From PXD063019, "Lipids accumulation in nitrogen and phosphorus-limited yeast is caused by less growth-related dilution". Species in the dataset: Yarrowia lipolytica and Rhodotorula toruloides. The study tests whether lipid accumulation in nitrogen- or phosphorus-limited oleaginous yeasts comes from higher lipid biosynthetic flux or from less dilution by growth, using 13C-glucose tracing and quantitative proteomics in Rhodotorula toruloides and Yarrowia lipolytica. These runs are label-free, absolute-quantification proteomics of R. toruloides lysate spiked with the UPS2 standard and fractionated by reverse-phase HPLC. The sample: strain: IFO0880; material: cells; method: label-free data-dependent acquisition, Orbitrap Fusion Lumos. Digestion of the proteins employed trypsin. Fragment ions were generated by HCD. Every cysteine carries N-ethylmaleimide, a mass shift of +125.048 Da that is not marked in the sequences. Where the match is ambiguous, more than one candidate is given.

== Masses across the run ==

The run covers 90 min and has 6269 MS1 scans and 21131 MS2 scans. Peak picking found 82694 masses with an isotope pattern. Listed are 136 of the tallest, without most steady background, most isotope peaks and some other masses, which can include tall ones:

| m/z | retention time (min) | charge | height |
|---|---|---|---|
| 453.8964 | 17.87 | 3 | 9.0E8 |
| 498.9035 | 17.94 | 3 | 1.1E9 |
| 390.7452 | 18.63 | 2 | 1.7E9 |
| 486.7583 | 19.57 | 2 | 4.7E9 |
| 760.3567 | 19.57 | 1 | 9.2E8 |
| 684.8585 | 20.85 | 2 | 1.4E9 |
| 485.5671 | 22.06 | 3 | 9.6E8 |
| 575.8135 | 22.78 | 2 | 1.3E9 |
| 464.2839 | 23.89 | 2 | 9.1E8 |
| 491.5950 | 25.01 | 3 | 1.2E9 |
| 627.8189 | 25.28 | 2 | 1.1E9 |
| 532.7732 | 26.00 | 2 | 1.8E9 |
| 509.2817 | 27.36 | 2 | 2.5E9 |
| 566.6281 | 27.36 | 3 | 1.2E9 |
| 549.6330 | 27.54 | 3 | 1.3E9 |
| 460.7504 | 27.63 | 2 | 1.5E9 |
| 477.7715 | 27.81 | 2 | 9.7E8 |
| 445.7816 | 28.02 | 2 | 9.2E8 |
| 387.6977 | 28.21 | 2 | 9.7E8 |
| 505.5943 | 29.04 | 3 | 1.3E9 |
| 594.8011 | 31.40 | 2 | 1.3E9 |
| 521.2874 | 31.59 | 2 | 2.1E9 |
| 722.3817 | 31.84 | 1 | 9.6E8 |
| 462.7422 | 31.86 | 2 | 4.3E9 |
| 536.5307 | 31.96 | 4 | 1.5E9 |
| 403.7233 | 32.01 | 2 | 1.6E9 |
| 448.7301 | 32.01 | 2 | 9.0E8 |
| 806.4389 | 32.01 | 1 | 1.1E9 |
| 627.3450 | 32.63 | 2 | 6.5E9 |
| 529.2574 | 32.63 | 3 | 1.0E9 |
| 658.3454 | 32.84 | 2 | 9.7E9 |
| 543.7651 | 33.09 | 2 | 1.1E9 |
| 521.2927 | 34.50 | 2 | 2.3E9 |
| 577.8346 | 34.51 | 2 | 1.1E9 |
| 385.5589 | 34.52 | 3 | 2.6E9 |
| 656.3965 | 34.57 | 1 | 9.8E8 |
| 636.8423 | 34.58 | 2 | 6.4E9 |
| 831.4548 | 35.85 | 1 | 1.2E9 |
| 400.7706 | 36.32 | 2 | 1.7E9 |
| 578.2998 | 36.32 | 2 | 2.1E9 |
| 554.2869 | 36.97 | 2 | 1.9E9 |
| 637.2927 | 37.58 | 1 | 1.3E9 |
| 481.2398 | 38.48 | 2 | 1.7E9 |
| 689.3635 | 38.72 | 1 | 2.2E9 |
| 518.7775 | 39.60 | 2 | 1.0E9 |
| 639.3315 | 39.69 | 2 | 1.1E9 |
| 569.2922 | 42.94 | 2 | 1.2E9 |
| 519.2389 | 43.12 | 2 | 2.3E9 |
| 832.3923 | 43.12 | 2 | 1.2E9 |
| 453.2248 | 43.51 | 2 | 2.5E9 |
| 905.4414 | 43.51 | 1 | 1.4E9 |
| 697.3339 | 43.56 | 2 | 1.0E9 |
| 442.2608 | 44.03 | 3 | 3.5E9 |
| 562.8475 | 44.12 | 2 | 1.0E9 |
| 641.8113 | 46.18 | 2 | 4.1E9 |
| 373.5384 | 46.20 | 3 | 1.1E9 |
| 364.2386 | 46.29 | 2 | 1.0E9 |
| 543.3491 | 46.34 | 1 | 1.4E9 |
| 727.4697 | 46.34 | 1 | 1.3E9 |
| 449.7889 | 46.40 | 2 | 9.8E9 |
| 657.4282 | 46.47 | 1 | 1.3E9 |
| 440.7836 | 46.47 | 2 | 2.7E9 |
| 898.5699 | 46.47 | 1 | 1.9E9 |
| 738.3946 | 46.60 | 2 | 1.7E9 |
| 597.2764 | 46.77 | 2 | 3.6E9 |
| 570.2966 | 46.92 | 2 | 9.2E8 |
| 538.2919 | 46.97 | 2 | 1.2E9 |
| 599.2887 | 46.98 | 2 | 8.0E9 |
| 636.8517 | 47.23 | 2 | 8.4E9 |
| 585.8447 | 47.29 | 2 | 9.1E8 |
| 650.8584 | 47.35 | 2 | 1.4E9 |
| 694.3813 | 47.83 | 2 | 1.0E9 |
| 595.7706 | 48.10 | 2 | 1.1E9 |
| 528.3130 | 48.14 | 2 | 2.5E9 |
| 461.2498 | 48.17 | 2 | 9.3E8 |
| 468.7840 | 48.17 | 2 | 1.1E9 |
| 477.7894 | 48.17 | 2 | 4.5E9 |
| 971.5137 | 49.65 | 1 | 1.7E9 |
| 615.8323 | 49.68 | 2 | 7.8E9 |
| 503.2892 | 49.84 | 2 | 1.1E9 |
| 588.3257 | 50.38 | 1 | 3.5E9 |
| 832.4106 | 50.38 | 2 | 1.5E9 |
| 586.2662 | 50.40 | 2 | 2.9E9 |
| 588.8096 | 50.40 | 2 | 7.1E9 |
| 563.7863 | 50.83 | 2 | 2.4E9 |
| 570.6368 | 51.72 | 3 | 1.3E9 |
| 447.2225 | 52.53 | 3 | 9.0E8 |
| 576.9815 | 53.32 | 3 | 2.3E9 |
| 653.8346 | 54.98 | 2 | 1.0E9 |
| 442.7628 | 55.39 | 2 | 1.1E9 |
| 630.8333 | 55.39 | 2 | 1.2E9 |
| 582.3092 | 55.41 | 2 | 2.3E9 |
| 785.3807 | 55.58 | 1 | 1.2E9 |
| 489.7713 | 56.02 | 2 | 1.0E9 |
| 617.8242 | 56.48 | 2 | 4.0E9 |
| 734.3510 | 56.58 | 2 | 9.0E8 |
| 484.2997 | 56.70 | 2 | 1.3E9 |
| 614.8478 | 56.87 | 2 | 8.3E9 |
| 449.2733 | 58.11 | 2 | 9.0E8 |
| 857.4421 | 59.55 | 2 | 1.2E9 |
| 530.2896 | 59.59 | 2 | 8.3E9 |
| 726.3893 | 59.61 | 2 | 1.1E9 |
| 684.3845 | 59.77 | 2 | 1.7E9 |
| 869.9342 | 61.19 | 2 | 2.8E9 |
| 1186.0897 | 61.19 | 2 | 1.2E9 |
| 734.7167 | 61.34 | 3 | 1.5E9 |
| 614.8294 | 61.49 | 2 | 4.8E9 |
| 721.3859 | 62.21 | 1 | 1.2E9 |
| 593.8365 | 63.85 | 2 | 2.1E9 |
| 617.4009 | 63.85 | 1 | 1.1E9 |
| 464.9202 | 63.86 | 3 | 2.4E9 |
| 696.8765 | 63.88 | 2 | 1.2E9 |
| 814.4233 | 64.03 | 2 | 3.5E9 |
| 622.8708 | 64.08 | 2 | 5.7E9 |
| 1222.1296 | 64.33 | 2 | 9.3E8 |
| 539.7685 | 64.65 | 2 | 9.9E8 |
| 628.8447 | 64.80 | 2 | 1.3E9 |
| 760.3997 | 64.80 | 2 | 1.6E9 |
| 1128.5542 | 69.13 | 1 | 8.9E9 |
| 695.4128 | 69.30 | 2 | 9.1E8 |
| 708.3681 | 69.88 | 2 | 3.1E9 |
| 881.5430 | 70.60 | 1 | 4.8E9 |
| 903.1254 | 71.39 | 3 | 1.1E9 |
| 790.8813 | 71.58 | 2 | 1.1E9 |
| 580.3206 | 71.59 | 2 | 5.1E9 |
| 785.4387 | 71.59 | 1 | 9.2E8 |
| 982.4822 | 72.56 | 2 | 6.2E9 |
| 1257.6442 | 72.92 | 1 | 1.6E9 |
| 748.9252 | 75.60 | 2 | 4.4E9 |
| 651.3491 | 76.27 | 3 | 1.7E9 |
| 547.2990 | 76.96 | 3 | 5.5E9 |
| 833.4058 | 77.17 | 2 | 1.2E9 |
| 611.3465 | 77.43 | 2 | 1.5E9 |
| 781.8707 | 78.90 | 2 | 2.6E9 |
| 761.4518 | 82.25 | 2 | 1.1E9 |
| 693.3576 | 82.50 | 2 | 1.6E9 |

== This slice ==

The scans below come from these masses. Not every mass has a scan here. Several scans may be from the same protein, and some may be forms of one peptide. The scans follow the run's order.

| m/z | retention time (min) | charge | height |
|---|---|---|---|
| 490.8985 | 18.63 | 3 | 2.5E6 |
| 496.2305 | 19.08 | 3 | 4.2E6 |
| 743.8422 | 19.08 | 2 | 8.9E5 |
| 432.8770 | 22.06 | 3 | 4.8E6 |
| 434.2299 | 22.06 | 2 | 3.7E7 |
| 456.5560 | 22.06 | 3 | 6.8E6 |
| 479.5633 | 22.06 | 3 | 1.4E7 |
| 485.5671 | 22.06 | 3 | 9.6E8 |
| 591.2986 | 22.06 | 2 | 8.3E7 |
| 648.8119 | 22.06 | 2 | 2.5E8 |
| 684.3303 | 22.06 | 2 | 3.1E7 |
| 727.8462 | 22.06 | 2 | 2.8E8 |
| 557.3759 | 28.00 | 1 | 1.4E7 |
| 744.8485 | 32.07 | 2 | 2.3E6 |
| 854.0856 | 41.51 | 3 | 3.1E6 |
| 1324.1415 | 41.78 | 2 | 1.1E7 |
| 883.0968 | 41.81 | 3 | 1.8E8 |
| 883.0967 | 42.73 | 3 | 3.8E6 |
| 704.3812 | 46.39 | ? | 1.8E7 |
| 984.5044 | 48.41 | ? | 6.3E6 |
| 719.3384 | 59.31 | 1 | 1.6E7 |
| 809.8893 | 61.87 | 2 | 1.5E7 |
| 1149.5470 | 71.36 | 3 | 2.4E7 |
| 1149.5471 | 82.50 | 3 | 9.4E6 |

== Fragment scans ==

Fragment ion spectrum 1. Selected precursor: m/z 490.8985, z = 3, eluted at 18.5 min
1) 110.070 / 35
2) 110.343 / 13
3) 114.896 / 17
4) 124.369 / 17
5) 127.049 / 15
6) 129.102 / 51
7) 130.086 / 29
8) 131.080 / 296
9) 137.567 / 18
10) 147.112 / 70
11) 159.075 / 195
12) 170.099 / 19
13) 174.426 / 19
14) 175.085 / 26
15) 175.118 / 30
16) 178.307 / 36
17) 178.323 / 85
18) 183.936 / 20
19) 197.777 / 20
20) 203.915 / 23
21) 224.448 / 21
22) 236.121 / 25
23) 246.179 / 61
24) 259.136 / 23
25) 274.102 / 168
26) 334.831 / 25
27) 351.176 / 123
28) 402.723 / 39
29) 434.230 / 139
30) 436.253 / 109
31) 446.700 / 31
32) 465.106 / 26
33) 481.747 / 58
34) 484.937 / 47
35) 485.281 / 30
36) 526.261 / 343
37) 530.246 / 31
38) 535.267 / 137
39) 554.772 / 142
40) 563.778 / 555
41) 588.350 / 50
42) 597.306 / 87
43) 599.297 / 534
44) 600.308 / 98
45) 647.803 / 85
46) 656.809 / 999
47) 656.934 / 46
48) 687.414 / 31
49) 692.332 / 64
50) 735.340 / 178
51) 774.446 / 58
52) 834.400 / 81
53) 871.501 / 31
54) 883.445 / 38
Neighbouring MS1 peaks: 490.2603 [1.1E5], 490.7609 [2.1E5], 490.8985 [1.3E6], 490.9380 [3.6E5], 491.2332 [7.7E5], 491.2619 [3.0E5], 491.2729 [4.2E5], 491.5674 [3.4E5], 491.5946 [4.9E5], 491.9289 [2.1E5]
Best match: SADAGW(ox)GGRPGGNPR
Conf.: favoured
Alternatives: -
Explained peaks: 656.809 (y_13^2), 563.778 (y_11^2), 599.297 (y_12^2), 131.080 (a_2), 159.075 (b_2), 274.102 (b_3), 434.230 (y_9^2), 535.267 (y_10^2), 597.306 (y_6), 647.803 (y_13-18^2), 692.332 (y_14^2), 175.118 (y_1)

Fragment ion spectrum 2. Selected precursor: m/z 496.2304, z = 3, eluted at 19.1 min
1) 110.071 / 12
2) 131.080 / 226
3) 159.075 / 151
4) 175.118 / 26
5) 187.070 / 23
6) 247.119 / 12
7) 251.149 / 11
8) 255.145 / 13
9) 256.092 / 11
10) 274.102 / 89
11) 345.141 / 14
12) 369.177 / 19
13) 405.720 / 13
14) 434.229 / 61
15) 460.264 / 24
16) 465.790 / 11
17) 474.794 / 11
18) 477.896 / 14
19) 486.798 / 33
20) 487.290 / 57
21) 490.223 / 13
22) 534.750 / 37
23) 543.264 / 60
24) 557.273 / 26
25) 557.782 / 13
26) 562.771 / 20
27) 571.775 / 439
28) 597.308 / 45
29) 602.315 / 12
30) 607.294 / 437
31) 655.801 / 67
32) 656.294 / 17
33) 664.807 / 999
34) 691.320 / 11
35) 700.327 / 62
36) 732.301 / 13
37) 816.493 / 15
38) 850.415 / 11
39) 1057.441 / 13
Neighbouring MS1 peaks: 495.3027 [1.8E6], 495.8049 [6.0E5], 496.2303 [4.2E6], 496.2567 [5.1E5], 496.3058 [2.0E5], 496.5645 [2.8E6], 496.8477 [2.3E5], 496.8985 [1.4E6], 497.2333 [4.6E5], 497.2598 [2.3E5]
Best match: SADAGW(diox)GGRPGGNPR
Conf.: probable
Alternatives: -
Explained peaks: 664.807 (y_13^2), 571.775 (y_11^2), 607.294 (y_12^2), 131.080 (a_2), 159.075 (b_2), 274.102 (b_3), 655.801 (y_13-18^2), 700.327 (y_14^2), 434.229 (y_9^2), 543.264 (y_10^2), 597.308 (y_6), 534.750 (y_10-17^2), 175.118 (y_1), 187.070 (AD internal), 656.294 (y_13-17^2), 345.141 (b_4), 490.223 (parent-18^3), 255.145 (y_2-17), 405.720 (y_8^2), 691.320 (y_14-18^2), 256.092 (b_3-18)

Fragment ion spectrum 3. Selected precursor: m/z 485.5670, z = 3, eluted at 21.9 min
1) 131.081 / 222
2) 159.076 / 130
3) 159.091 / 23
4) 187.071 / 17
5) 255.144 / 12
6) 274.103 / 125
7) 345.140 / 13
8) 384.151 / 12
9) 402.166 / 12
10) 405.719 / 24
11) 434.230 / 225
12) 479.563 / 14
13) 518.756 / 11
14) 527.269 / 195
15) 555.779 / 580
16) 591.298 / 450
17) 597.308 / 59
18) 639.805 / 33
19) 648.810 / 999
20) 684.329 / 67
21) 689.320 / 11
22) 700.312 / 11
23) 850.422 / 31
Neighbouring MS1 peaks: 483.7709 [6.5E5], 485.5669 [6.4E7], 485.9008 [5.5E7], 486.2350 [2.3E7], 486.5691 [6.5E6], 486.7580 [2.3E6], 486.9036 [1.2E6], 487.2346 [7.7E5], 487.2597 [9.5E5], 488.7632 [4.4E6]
Relative to scan 2, the neutral mass is about 31.99 Da lighter. Shared peaks include scan 2's b_2, b_3, b_4, y_6, y_8^2 and y_9^2. Moved by the same mass, divided by the ion's charge: that scan's y_10^2 to 527.269, y_11^2 to 555.779, y_12^2 to 591.298, y_13^2 to 648.810, y_14^2 to 684.329.
Best match: SADAGWGGRPGGNPR
Conf.: secure
Alternatives: -
Explained peaks: 648.810 (y_13^2), 555.779 (y_11^2), 591.298 (y_12^2), 434.230 (y_9^2), 131.081 (a_2), 527.269 (y_10^2), 159.076 (b_2), 274.103 (b_3), 684.329 (y_14^2), 597.308 (y_6), 639.805 (y_13-18^2), 850.422 (y_9-17), 405.719 (y_8^2), 159.091 (immonium W), 187.071 (AD internal), 479.563 (parent-18^3), 345.140 (b_4), 384.151 (b_5-18), 255.144 (y_2-17), 518.756 (y_10-17^2)

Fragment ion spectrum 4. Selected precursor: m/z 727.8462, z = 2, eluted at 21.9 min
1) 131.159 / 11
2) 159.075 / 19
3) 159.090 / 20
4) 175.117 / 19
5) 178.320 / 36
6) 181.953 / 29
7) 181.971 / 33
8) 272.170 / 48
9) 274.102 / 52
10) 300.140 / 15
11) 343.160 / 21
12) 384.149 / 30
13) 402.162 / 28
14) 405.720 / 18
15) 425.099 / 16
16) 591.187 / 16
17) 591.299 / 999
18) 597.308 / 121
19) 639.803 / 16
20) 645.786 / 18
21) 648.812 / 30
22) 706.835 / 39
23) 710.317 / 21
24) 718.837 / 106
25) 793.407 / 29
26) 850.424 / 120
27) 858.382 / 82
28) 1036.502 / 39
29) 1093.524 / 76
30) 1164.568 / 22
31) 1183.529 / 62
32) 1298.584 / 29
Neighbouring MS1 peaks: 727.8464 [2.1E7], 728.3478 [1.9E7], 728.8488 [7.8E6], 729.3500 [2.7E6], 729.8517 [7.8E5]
Same neutral mass as scan 3, in a different charge state and at about the same time. Shared peaks include that scan's b_2, b_3, y_6, y_8^2, y_12^2 and y_13^2.
Best match: SADAGWGGRPGGNPR
Conf.: secure
Alternatives: -
Explained peaks: 591.299 (y_12^2), 597.308 (y_6), 850.424 (y_9-17), 718.837 (parent-18^2), 858.382 (b_9), 1093.524 (y_11-17), 1183.529 (b_13), 274.102 (b_3), 272.170 (y_2), 1036.502 (y_10-17), 648.812 (y_13^2), 384.149 (b_5-18), 793.407 (y_8-17), 402.162 (b_5), 1164.568 (y_12-17), 159.090 (immonium W), 159.075 (b_2), 175.117 (y_1), 405.720 (y_8^2), 639.803 (y_13-18^2)

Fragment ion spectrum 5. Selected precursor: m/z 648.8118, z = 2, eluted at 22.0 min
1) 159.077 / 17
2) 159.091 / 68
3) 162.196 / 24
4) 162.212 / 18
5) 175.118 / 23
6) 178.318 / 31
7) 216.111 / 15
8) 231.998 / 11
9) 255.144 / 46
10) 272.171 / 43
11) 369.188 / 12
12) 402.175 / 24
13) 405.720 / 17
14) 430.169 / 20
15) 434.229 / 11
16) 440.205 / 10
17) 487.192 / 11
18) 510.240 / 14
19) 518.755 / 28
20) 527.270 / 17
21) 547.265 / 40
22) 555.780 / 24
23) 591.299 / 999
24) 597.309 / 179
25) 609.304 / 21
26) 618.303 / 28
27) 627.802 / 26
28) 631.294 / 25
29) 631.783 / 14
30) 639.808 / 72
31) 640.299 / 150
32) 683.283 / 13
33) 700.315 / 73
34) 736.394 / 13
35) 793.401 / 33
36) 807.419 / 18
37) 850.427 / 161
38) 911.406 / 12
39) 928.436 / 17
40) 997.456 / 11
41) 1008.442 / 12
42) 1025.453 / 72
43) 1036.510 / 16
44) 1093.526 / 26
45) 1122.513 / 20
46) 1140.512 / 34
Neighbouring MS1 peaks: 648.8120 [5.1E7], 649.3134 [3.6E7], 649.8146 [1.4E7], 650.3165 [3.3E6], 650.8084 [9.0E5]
Compared with scan 4, the neutral mass is about 158.07 Da lighter. The two peak together, so the shorter may have broken off the longer in the ion source. The peaks in common include scan 4's y_1, y_2, y_6, y_8^2 and y_12^2. Moved by the same mass: that scan's b_9 to 700.315 (b_7 here), b_13 to 1025.453 (b_11 here).
Best match: DAGWGGRPGGNPR
Conf.: secure
Alternatives: -
Explained peaks: 591.299 (y_12^2), 597.309 (y_6), 850.427 (y_9-17), 640.299 (parent-17^2), 700.315 (b_7), 639.808 (parent-18^2), 1025.453 (b_11), 159.091 (immonium W), 255.144 (y_2-17), 272.171 (y_2), 547.265 (y_11-17^2), 793.401 (y_8-17), 518.755 (y_10-17^2), 1093.526 (y_11-17), 402.175 (a_4), 555.780 (y_11^2), 175.118 (y_1), 430.169 (b_4), 1122.513 (b_12), 527.270 (y_10^2), 405.720 (y_8^2), 159.077 (a_2), 1036.510 (y_10-17), 683.283 (b_7-17), 911.406 (b_10), 369.188 (y_3-17), 434.229 (y_9^2), 487.192 (b_5), 997.456 (a_11)

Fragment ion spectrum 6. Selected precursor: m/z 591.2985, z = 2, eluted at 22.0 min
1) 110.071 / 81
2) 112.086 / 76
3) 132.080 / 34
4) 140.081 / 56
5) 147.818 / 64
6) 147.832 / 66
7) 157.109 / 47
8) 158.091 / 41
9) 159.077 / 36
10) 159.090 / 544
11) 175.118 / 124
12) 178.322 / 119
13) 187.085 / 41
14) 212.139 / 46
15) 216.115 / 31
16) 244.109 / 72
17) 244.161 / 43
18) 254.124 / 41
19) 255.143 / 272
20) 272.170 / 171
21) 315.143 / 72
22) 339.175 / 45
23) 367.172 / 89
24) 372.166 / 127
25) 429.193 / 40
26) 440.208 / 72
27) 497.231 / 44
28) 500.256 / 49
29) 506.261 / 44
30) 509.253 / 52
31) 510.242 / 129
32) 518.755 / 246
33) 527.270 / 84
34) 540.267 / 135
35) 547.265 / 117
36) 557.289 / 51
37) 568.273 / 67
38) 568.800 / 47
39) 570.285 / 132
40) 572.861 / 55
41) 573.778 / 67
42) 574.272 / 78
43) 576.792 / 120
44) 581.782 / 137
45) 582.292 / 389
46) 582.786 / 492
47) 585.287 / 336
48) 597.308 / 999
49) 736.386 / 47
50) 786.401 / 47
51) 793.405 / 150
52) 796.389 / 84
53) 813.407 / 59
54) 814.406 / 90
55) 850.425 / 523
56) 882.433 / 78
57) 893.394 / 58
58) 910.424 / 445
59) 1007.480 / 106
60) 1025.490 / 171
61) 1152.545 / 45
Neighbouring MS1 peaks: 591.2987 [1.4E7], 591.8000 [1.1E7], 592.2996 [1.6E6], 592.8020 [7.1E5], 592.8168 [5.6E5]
Compared with scan 5, this peptide measures about 115.03 Da lighter. The two peak together, so the shorter may have broken off the longer in the ion source. The peaks in common include scan 5's y_1, y_2, y_6 and y_10^2. Moved by the same mass: scan 5's b_4 to 315.143 (b_3 here), b_5 to 372.166 (b_4 here), b_7 to 585.287 (b_6 here), b_10 to 796.389 (b_9 here), b_11 to 910.424 (b_10 here).
Best match: AGWGGRPGGNPR
Conf.: secure
Alternatives: -
Explained peaks: 597.308 (y_6), 159.090 (immonium W), 850.425 (y_9-17), 582.786 (parent-17^2), 910.424 (b_10), 582.292 (parent-18^2), 585.287 (b_6), 255.143 (y_2-17), 518.755 (y_10-17^2), 272.170 (y_2), 793.405 (y_8-17), 372.166 (b_4), 175.118 (y_1), 547.265 (y_11-17^2), 1007.480 (b_11), 796.389 (b_9), 527.270 (y_10^2), 882.433 (a_10), 112.086 (immonium R-17), 315.143 (b_3), 244.109 (GW internal), 893.394 (b_10-17), 557.289 (a_6), 500.256 (y_5), 736.386 (y_7-17), 157.109 (y_1-18), 158.091 (y_1-17), 429.193 (b_5)

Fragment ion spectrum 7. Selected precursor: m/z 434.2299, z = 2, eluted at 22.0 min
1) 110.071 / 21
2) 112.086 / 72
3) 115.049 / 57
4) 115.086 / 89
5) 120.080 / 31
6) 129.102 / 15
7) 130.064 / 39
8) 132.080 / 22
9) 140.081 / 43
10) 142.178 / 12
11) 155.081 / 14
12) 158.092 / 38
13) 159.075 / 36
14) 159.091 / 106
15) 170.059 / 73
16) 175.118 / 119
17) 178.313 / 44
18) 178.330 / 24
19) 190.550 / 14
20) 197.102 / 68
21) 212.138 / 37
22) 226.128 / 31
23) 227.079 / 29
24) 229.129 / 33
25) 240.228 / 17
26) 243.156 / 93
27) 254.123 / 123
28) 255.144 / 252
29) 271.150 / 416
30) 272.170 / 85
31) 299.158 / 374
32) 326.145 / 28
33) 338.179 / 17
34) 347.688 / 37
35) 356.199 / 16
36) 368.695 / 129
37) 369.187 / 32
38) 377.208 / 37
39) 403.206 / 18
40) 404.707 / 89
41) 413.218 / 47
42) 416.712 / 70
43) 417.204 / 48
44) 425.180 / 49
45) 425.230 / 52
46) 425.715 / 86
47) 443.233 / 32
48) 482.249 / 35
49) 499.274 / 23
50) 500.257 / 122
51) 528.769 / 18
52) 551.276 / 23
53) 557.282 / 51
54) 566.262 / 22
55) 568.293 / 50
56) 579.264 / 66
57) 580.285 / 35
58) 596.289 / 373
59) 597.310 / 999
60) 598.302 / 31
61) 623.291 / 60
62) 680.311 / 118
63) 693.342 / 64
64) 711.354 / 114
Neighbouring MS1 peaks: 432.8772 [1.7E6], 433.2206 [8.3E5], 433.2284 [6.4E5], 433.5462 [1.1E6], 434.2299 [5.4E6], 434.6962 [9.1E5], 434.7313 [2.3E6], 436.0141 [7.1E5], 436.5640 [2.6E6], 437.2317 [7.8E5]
Relative to scan 6, this peptide measures about 314.14 Da lighter. The two peak together, so the shorter may have broken off the longer in the ion source. Shared peaks include that scan's y_1, y_2, y_5 and y_6. Shifted by that mass: scan 6's b_6 to 271.150 (b_3 here), b_9 to 482.249 (b_6 here), b_10 to 596.289 (b_7 here), b_11 to 693.342 (b_8 here).
Best match: GGRPGGNPR
Conf.: secure
Alternatives: -
Explained peaks: 597.310 (y_6), 271.150 (b_3), 299.158 (y_6^2), 596.289 (b_7), 255.144 (y_2-17), 368.695 (y_7-17^2), 254.123 (b_3-17), 500.257 (y_5), 175.118 (y_1), 243.156 (a_3), 425.715 (parent-17^2), 272.170 (y_2), 112.086 (immonium R-17), 579.264 (b_7-17), 693.342 (b_8), 115.049 (b_2), 425.230 (b_5), 568.293 (a_7), 158.092 (y_1-17), 377.208 (y_7^2), 580.285 (y_6-17), 482.249 (b_6), 443.233 (y_4), 369.187 (y_3-17), 326.145 (PGGN internal), 155.081 (PG internal)

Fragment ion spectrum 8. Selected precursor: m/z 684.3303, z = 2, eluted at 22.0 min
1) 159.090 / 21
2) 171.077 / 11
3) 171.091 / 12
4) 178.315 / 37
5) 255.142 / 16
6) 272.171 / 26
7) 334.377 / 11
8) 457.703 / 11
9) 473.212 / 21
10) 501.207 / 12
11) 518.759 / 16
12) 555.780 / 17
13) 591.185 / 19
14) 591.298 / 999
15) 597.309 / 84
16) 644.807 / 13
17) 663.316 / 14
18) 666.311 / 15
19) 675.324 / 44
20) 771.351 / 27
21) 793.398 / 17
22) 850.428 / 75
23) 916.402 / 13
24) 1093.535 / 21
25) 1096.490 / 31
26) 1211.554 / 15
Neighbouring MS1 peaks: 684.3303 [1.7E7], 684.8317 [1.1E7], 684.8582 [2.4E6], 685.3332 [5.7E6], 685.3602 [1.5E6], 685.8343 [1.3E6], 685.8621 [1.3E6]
Compared with scan 5, the neutral mass is about 71.04 Da heavier. The two peak together, so the shorter may have broken off the longer in the ion source. The peaks in common include scan 5's y_2, y_6, y_11^2 and y_12^2. Shifted by that mass: that scan's b_4 to 501.207 (b_5 here), b_7 to 771.351 (b_8 here), b_11 to 1096.490 (b_12 here).
Best match: ADAGWGGRPGGNPR
Conf.: probable
Alternatives: -
Explained peaks: 591.298 (y_12^2), 597.309 (y_6), 850.428 (y_9-17), 675.324 (parent-18^2), 1096.490 (b_12), 771.351 (b_8), 272.171 (y_2), 159.090 (immonium W), 473.212 (a_5), 1093.535 (y_11-17), 555.780 (y_11^2), 793.398 (y_8-17), 518.759 (y_10-17^2), 255.142 (y_2-17), 501.207 (b_5)

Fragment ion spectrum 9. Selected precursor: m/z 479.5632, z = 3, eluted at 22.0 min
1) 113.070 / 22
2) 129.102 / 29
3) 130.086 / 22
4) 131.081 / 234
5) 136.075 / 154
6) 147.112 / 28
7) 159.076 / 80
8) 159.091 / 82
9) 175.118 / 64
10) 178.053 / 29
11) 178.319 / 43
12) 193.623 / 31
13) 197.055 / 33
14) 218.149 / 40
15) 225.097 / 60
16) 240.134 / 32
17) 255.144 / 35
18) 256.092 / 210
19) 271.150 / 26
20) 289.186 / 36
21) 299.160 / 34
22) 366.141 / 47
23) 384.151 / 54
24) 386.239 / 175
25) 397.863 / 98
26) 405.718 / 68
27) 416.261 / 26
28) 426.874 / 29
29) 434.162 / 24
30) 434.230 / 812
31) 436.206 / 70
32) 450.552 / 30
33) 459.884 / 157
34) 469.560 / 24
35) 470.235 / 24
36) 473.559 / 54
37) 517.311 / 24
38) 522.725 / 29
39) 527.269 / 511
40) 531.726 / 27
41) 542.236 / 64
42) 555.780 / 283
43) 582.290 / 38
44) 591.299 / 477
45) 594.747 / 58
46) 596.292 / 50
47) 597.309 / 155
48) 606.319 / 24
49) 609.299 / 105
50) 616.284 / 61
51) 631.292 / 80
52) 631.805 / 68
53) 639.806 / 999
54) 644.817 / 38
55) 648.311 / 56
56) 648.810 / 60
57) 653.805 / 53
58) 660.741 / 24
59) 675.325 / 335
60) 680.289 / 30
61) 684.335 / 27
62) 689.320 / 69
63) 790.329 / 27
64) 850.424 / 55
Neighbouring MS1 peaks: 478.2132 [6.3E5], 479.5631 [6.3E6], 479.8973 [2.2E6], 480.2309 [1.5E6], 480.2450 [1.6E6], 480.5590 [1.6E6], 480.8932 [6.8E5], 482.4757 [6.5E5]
Against scan 4, the neutral mass is about 18.01 Da lighter. Recurring here: scan 4's b_2, y_1, y_6, y_8^2 and y_12^2. Shifted by that mass, divided by the ion's charge: that scan's b_3 to 256.092, b_5 to 384.151, y_13^2 to 639.806.
Best match: SAD(-h2o)AGWGGRPGGNPR
Conf.: probable
Alternatives: -
Explained peaks: 639.806 (y_13^2), 434.230 (y_9^2), 527.269 (y_10^2), 591.299 (y_12^2), 675.325 (y_14^2), 555.780 (y_11^2), 131.081 (a_2), 256.092 (b_3), 597.309 (y_6), 159.091 (immonium W), 631.292 (y_13-17^2), 159.076 (b_2), 405.718 (y_8^2), 175.118 (y_1), 850.424 (y_9-17), 473.559 (parent-18^3), 384.151 (b_5), 366.141 (b_5-18), 255.144 (y_2-17), 299.160 (y_6^2), 450.552 (y_14^3), 426.874 (y_13^3), 271.150 (GGR internal)

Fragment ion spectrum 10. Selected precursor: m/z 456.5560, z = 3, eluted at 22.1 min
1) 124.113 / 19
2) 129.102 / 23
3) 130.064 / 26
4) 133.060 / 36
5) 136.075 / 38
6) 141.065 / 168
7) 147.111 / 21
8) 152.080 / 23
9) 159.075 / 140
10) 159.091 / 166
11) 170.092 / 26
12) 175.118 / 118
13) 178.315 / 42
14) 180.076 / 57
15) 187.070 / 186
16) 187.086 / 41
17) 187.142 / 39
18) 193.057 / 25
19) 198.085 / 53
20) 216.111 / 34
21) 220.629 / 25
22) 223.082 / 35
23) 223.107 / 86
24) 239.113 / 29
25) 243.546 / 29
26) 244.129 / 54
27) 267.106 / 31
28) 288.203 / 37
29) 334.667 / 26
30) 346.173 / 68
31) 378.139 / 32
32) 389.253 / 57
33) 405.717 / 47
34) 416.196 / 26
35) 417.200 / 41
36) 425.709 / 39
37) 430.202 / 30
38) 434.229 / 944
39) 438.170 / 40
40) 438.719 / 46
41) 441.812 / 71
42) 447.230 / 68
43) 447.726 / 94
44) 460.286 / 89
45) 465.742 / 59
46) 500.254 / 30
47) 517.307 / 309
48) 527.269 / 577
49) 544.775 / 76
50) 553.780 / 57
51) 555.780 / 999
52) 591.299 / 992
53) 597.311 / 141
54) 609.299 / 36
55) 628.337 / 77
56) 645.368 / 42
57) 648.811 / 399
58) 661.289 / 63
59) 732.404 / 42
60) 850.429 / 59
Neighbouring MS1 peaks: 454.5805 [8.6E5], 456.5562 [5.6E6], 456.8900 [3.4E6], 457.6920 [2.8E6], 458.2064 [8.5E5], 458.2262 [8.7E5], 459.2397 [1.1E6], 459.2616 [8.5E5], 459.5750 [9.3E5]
Same neutral mass as scan 8, in a different charge state and at about the same time. The peaks in common include scan 8's y_6, y_11^2 and y_12^2.
Best match: ADAGWGGRPGGNPR
Conf.: secure
Alternatives: -
Explained peaks: 555.780 (y_11^2), 591.299 (y_12^2), 434.229 (y_9^2), 527.269 (y_10^2), 648.811 (y_13^2), 187.070 (b_2), 159.091 (immonium W), 597.311 (y_6), 159.075 (a_2), 175.118 (y_1), 850.429 (y_9-17), 405.717 (y_8^2), 500.254 (y_5)

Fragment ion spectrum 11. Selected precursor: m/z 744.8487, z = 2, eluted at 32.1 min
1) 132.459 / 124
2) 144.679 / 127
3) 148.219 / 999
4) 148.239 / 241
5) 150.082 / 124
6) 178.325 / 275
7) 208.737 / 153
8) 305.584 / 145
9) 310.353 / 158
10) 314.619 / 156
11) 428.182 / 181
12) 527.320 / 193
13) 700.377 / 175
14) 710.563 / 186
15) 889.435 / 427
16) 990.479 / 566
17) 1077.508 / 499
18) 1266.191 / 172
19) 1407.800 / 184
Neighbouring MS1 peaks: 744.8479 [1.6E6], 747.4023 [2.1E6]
Best match: AGGPESTGSGVEIDGR
Conf.: uncertain
Alternatives: -
Explained peaks: 990.479 (y_10), 1077.508 (y_11), 889.435 (y_9)

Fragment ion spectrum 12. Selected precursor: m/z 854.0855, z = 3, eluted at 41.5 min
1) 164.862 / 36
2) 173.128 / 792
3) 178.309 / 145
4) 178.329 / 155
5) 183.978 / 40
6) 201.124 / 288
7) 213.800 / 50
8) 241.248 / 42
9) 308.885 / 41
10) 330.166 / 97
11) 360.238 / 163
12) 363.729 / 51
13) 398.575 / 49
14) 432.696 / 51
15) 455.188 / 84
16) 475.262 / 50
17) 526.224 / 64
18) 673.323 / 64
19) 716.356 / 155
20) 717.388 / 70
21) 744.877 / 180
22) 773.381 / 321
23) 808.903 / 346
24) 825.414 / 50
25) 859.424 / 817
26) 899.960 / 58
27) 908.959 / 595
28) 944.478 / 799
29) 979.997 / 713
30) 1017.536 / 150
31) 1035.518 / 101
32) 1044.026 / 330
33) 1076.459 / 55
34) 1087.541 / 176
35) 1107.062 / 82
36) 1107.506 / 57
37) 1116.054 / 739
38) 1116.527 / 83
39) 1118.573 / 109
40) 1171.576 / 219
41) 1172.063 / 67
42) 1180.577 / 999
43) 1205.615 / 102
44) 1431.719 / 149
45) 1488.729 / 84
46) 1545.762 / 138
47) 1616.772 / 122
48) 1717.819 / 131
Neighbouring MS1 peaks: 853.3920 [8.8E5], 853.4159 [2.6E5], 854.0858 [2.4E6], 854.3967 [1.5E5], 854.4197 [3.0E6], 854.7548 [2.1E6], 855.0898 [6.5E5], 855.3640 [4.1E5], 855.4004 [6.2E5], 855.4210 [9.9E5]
Best match: SIEGSQAAVTAGGPESTGSGVEIDGRK
Conf.: secure
Alternatives: -
Explained peaks: 1180.577 (y_25^2), 859.424 (y_18^2), 944.478 (b_10), 173.128 (a_2), 1116.054 (y_24^2), 979.997 (y_21^2), 908.959 (y_19^2), 808.903 (y_17^2), 1044.026 (y_22^2), 773.381 (y_16^2), 201.124 (b_2), 1171.576 (y_25-18^2), 744.877 (y_15^2), 1087.541 (y_23^2), 360.238 (y_3), 716.356 (y_14^2), 1017.536 (y_10), 1431.719 (y_14), 1545.762 (y_16), 1717.819 (y_18), 1616.772 (y_17), 1118.573 (y_11), 1205.615 (y_12), 1035.518 (y_22-17^2), 330.166 (b_3), 1488.729 (y_15), 1107.062 (y_24-18^2), 717.388 (y_6), 1172.063 (y_25-17^2), 673.323 (b_7), 899.960 (y_19-18^2), 475.262 (y_4), 825.414 (b_9-18)

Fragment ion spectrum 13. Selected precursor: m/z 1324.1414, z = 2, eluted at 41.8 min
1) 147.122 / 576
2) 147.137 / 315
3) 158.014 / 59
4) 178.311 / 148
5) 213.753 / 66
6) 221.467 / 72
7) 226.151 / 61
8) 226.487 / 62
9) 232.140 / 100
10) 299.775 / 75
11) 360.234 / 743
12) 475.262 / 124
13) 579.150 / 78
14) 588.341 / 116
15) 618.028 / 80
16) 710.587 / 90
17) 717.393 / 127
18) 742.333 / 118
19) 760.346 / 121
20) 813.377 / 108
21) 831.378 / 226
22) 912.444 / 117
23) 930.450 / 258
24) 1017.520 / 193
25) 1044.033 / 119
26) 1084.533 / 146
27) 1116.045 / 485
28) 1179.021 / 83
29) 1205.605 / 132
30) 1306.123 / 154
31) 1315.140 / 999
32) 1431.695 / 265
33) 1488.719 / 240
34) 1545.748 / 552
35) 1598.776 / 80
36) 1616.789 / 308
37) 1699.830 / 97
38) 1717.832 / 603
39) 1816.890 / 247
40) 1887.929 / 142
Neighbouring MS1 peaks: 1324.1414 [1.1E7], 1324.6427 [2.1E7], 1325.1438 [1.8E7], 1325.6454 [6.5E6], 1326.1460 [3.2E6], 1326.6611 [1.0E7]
Relative to scan 12, the neutral mass is about 87.03 Da heavier. The peaks in common include scan 12's y_12, y_14, y_15, y_16, y_17, y_18, y_22^2 and y_24^2. Moved by the same mass: that scan's b_7 to 760.346 (b_8 here).
Best match: SSIEGSQAAVTAGGPESTGSGVEIDGRK
Conf.: secure
Alternatives: -
Explained peaks: 1315.140 (parent-18^2), 360.234 (y_3), 1717.832 (y_18), 1545.748 (y_16), 1116.045 (y_24^2), 1616.789 (y_17), 1431.695 (y_14), 930.450 (b_10), 1816.890 (y_19), 1488.719 (y_15), 831.378 (b_9), 1017.520 (y_10), 1084.533 (b_12-18), 1887.929 (y_20), 1205.605 (y_12), 717.393 (y_6), 475.262 (y_4), 760.346 (b_8), 1044.033 (y_22^2), 742.333 (b_8-18), 912.444 (b_10-18), 588.341 (y_5), 813.377 (b_9-18), 1699.830 (y_18-18), 1598.776 (y_17-18)

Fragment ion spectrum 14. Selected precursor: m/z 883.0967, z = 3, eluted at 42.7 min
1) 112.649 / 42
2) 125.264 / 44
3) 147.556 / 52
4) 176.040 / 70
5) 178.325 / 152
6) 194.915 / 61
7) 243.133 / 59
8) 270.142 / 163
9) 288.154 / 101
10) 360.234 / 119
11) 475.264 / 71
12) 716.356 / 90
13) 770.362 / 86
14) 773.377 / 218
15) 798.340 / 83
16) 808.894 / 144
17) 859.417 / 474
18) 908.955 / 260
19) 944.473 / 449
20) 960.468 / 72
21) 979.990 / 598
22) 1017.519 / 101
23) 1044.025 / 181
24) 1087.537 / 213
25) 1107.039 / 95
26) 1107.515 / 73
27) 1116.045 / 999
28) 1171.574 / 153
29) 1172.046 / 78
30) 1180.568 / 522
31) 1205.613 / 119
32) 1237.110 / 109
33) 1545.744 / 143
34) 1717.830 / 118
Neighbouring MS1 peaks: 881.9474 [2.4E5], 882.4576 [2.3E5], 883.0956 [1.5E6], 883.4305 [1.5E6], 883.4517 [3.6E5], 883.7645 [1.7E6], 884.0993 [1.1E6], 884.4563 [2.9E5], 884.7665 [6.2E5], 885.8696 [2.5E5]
The same neutral mass as scan 13, at another charge. Shared peaks include that scan's y_3, y_4, y_12, y_16, y_18, y_22^2 and y_24^2.
Best match: SSIEGSQAAVTAGGPESTGSGVEIDGRK
Conf.: secure
Alternatives: -
Explained peaks: 1116.045 (y_24^2), 979.990 (y_21^2), 1180.568 (y_25^2), 859.417 (y_18^2), 944.473 (y_20^2), 908.955 (y_19^2), 773.377 (y_16^2), 1087.537 (y_23^2), 1044.025 (y_22^2), 270.142 (b_3-18), 808.894 (y_17^2), 1545.744 (y_16), 1205.613 (y_12), 360.234 (y_3), 1717.830 (y_18), 1237.110 (y_26^2), 288.154 (b_3), 1107.039 (y_24-18^2), 716.356 (y_14^2), 1172.046 (y_25-17^2), 475.264 (y_4), 243.133 (IE internal)

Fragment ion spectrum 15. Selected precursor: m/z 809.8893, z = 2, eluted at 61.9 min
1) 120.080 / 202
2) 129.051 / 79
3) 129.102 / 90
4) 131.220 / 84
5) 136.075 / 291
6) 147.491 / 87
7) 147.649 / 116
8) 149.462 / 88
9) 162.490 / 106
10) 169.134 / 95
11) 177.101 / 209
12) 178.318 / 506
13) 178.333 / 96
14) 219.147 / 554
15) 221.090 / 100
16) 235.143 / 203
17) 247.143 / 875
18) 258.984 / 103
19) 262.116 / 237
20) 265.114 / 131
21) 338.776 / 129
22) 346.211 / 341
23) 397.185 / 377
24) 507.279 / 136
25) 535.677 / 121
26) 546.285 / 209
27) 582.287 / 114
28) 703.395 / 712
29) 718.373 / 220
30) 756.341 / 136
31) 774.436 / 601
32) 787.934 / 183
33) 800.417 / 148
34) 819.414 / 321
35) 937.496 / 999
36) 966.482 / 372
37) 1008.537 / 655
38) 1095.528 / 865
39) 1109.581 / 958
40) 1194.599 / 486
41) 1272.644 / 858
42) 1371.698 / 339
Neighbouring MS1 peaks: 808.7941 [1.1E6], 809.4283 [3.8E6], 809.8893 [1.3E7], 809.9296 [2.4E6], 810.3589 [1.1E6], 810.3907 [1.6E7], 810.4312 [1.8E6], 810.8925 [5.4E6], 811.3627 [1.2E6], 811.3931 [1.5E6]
Best match: GFGYVEFTTAEAAQK
Conf.: secure
Alternatives: -
Explained peaks: 1095.528 (y_10), 1194.599 (y_11), 966.482 (y_9), 346.211 (y_3), 819.414 (y_8), 136.075 (immonium Y), 262.116 (b_3), 718.373 (y_7), 177.101 (a_2), 546.285 (y_5), 120.080 (immonium F), 129.102 (y_1-18)
Looks chimeric with: FVVYTAYAPVSTATK, charge 2, m/z 809.43; its peaks: 247.143 (b_2), 507.279 (y_5), 703.395 (y_7), 774.436 (y_8), 937.496 (y_9), 1008.537 (y_10), 1109.581 (y_11), 1272.644 (y_12)

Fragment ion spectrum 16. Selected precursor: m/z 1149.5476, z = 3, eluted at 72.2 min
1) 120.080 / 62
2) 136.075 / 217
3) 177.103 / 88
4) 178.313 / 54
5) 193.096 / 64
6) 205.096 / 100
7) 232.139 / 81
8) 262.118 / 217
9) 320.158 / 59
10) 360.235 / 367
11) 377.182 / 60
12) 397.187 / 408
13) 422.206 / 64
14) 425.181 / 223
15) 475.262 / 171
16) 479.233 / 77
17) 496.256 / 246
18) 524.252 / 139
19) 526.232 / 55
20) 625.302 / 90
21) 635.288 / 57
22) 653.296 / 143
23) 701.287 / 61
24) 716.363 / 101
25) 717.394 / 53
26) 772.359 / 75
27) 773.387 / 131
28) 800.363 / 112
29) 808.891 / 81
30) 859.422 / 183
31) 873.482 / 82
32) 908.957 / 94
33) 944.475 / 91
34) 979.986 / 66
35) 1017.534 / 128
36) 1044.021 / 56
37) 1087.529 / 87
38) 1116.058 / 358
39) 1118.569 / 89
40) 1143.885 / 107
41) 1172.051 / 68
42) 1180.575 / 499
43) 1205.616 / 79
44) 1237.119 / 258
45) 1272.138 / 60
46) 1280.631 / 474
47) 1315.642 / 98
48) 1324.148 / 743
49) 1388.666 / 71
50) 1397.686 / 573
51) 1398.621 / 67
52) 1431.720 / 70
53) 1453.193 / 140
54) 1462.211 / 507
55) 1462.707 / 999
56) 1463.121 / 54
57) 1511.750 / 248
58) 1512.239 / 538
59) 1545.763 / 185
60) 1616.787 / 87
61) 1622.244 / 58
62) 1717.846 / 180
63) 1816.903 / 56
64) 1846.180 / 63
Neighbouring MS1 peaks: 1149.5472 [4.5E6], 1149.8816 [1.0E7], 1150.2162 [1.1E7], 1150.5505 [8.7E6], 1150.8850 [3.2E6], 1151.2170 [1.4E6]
Against scan 14, this peptide measures about 799.35 Da heavier. The peaks in common include that scan's y_18^2, y_19^2, y_20^2, y_21^2, y_22^2, y_24^2, y_25^2 and y_26^2. Shifted by that mass: scan 14's b_3 to 1087.529 (b_10 here).
Best match: GFGYVEFSSIEGSQAAVTAGGPESTGSGVEIDGRK
Conf.: secure
Alternatives: -
Explained peaks: 1462.707 (y_30^2 13C), 1324.148 (y_28^2), 1397.686 (y_29^2), 1512.239 (y_31^2 13C), 1462.211 (y_30^2), 1180.575 (y_25^2), 1280.631 (y_27^2), 397.187 (a_4), 360.235 (y_3), 1116.058 (y_24^2), 1237.119 (y_26^2), 1511.750 (y_31^2), 496.256 (a_5), 425.181 (b_4), 262.118 (b_3), 136.075 (immonium Y), 1545.763 (y_16), 859.422 (y_18^2), 1717.846 (y_18), 475.262 (y_4), 653.296 (b_6), 1453.193 (y_30-18^2), 524.252 (b_5), 773.387 (y_16^2), 1017.534 (y_10), 800.363 (b_7), 1143.885 (parent-17^3), 716.363 (y_14^2), 205.096 (b_2), 1315.642 (y_28-17^2), 908.957 (y_19^2), 944.475 (y_20^2), 625.302 (a_6), 1118.569 (y_11), 177.103 (a_2), 1087.529 (b_10), 1616.787 (y_17), 873.482 (y_8), 808.891 (y_17^2), 1205.616 (y_12), 1388.666 (y_29-18^2), 1431.720 (y_14), 1172.051 (y_25-17^2), 979.986 (y_21^2), 120.080 (immonium F), 1272.138 (y_27-17^2), 635.288 (b_6-18), 1044.021 (y_22^2), 1816.903 (y_19), 717.394 (y_6)

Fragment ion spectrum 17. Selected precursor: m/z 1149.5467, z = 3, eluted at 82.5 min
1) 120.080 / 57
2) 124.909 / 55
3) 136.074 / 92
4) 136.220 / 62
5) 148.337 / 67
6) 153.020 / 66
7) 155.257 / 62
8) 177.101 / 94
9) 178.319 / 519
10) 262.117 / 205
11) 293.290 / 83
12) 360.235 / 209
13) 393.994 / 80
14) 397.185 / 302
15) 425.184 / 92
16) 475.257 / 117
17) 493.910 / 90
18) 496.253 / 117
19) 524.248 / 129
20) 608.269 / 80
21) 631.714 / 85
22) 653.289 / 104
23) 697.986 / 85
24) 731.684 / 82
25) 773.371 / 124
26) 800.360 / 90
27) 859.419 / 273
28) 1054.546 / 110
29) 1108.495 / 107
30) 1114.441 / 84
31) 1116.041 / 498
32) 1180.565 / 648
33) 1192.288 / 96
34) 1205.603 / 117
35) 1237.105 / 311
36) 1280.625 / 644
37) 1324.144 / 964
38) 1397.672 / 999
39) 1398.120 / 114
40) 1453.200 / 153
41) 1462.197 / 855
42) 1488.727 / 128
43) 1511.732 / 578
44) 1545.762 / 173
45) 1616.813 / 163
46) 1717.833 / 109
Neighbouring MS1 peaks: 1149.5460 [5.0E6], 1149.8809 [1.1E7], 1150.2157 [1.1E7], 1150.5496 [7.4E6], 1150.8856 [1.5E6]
The same precursor as scan 16, but 10 min later. Recurring here: scan 16's y_24^2, y_25^2, y_26^2, y_27^2, y_28^2, y_29^2, y_30^2 and y_31^2.
Best match: GFGYVEFSSIEGSQAAVTAGGPESTGSGVEIDGRK
Conf.: probable
Alternatives: -
Explained peaks: 1397.672 (y_29^2), 1324.144 (y_28^2), 1462.197 (y_30^2), 1180.565 (y_25^2), 1280.625 (y_27^2), 1511.732 (y_31^2), 1116.041 (y_24^2), 1237.105 (y_26^2), 397.185 (a_4), 859.419 (y_18^2), 360.235 (y_3), 262.117 (b_3), 1545.762 (y_16), 1453.200 (y_30-18^2), 524.248 (b_5), 1488.727 (y_15), 773.371 (y_16^2), 475.257 (y_4), 496.253 (a_5), 1205.603 (y_12), 1717.833 (y_18), 653.289 (b_6), 177.101 (a_2), 136.074 (immonium Y), 425.184 (b_4), 800.360 (b_7), 120.080 (immonium F)

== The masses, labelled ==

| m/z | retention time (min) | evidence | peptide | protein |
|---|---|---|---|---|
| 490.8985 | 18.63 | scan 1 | SADAGW(ox)GGRPGGNPR (uncertain) | BY PROTMAP: gi|472580369|gb|EMS18176.1| single-stranded DNA binding protein [Rhodosporidium toruloides NP11] gi|647402897|emb|CDR49083.1| RHTO0S23e00276g1_1 [Rhodosporidium toruloides] (A0A0K3CD13), if the peptide is right |
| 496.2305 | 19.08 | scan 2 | SADAGW(diox)GGRPGGNPR | BY PROTMAP: gi|472580369|gb|EMS18176.1| single-stranded DNA binding protein [Rhodosporidium toruloides NP11] gi|647402897|emb|CDR49083.1| RHTO0S23e00276g1_1 [Rhodosporidium toruloides] (A0A0K3CD13) |
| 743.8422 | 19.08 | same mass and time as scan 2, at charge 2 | SADAGW(diox)GGRPGGNPR | BY PROTMAP: gi|472580369|gb|EMS18176.1| single-stranded DNA binding protein [Rhodosporidium toruloides NP11] gi|647402897|emb|CDR49083.1| RHTO0S23e00276g1_1 [Rhodosporidium toruloides] (A0A0K3CD13) |
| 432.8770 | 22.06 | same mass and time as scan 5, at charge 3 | DAGWGGRPGGNPR | BY PROTMAP: gi|472580369|gb|EMS18176.1| single-stranded DNA binding protein [Rhodosporidium toruloides NP11] gi|647402897|emb|CDR49083.1| RHTO0S23e00276g1_1 [Rhodosporidium toruloides] (A0A0K3CD13) |
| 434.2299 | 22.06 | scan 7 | GGRPGGNPR | BY PROTMAP: gi|472580369|gb|EMS18176.1| single-stranded DNA binding protein [Rhodosporidium toruloides NP11] gi|647402897|emb|CDR49083.1| RHTO0S23e00276g1_1 [Rhodosporidium toruloides] (A0A0K3CD13) |
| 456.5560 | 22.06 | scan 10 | ADAGWGGRPGGNPR | BY PROTMAP: gi|472580369|gb|EMS18176.1| single-stranded DNA binding protein [Rhodosporidium toruloides NP11] gi|647402897|emb|CDR49083.1| RHTO0S23e00276g1_1 [Rhodosporidium toruloides] (A0A0K3CD13) |
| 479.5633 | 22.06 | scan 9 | SAD(-h2o)AGWGGRPGGNPR | BY PROTMAP: gi|472580369|gb|EMS18176.1| single-stranded DNA binding protein [Rhodosporidium toruloides NP11] gi|647402897|emb|CDR49083.1| RHTO0S23e00276g1_1 [Rhodosporidium toruloides] (A0A0K3CD13) |
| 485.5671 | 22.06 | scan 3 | SADAGWGGRPGGNPR | BY PROTMAP: gi|472580369|gb|EMS18176.1| single-stranded DNA binding protein [Rhodosporidium toruloides NP11] gi|647402897|emb|CDR49083.1| RHTO0S23e00276g1_1 [Rhodosporidium toruloides] (A0A0K3CD13) |
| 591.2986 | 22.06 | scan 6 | AGWGGRPGGNPR | BY PROTMAP: gi|472580369|gb|EMS18176.1| single-stranded DNA binding protein [Rhodosporidium toruloides NP11] gi|647402897|emb|CDR49083.1| RHTO0S23e00276g1_1 [Rhodosporidium toruloides] (A0A0K3CD13) |
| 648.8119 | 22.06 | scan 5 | DAGWGGRPGGNPR | BY PROTMAP: gi|472580369|gb|EMS18176.1| single-stranded DNA binding protein [Rhodosporidium toruloides NP11] gi|647402897|emb|CDR49083.1| RHTO0S23e00276g1_1 [Rhodosporidium toruloides] (A0A0K3CD13) |
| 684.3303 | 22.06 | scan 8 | ADAGWGGRPGGNPR | BY PROTMAP: gi|472580369|gb|EMS18176.1| single-stranded DNA binding protein [Rhodosporidium toruloides NP11] gi|647402897|emb|CDR49083.1| RHTO0S23e00276g1_1 [Rhodosporidium toruloides] (A0A0K3CD13) |
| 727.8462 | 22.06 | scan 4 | SADAGWGGRPGGNPR | BY PROTMAP: gi|472580369|gb|EMS18176.1| single-stranded DNA binding protein [Rhodosporidium toruloides NP11] gi|647402897|emb|CDR49083.1| RHTO0S23e00276g1_1 [Rhodosporidium toruloides] (A0A0K3CD13) |
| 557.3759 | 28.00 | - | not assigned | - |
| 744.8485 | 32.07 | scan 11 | AGGPESTGSGVEIDGR (uncertain) | BY PROTMAP: gi|472580369|gb|EMS18176.1| single-stranded DNA binding protein [Rhodosporidium toruloides NP11] gi|647402897|emb|CDR49083.1| RHTO0S23e00276g1_1 [Rhodosporidium toruloides] (A0A0K3CD13), if the peptide is right |
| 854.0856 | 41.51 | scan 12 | SIEGSQAAVTAGGPESTGSGVEIDGRK | BY PROTMAP: gi|472580369|gb|EMS18176.1| single-stranded DNA binding protein [Rhodosporidium toruloides NP11] gi|647402897|emb|CDR49083.1| RHTO0S23e00276g1_1 [Rhodosporidium toruloides] (A0A0K3CD13) |
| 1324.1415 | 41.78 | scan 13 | SSIEGSQAAVTAGGPESTGSGVEIDGRK | BY PROTMAP: gi|472580369|gb|EMS18176.1| single-stranded DNA binding protein [Rhodosporidium toruloides NP11] gi|647402897|emb|CDR49083.1| RHTO0S23e00276g1_1 [Rhodosporidium toruloides] (A0A0K3CD13) |
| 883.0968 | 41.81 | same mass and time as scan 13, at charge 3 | SSIEGSQAAVTAGGPESTGSGVEIDGRK | BY PROTMAP: gi|472580369|gb|EMS18176.1| single-stranded DNA binding protein [Rhodosporidium toruloides NP11] gi|647402897|emb|CDR49083.1| RHTO0S23e00276g1_1 [Rhodosporidium toruloides] (A0A0K3CD13) |
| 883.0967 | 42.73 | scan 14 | SSIEGSQAAVTAGGPESTGSGVEIDGRK | BY PROTMAP: gi|472580369|gb|EMS18176.1| single-stranded DNA binding protein [Rhodosporidium toruloides NP11] gi|647402897|emb|CDR49083.1| RHTO0S23e00276g1_1 [Rhodosporidium toruloides] (A0A0K3CD13) |
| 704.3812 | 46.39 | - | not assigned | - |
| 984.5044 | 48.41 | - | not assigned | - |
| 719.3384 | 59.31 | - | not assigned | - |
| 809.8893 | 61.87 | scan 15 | GFGYVEFTTAEAAQK | BY PROTMAP: gi|472580369|gb|EMS18176.1| single-stranded DNA binding protein [Rhodosporidium toruloides NP11] gi|647402897|emb|CDR49083.1| RHTO0S23e00276g1_1 [Rhodosporidium toruloides] (A0A0K3CD13) |
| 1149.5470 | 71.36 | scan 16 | GFGYVEFSSIEGSQAAVTAGGPESTGSGVEIDGRK | BY PROTMAP: gi|472580369|gb|EMS18176.1| single-stranded DNA binding protein [Rhodosporidium toruloides NP11] gi|647402897|emb|CDR49083.1| RHTO0S23e00276g1_1 [Rhodosporidium toruloides] (A0A0K3CD13) |
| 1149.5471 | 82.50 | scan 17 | GFGYVEFSSIEGSQAAVTAGGPESTGSGVEIDGRK | BY PROTMAP: gi|472580369|gb|EMS18176.1| single-stranded DNA binding protein [Rhodosporidium toruloides NP11] gi|647402897|emb|CDR49083.1| RHTO0S23e00276g1_1 [Rhodosporidium toruloides] (A0A0K3CD13) |

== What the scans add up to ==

- Scans 2, 3, 4, 5, 6, 7, 8, 9, 10, 12, 13, 14, 15, 16 and 17: 9 peptides of BY PROTMAP: gi|472580369|gb|EMS18176.1| single-stranded DNA binding protein [Rhodosporidium toruloides NP11] gi|647402897|emb|CDR49083.1| RHTO0S23e00276g1_1 [Rhodosporidium toruloides] (FGENESH: predicted gene_5.184, A0A0K3CD13). These scans cover residues 316-330, 417-451 and 513-527 of its 544 residues. Scans 1 and 11 may belong here too.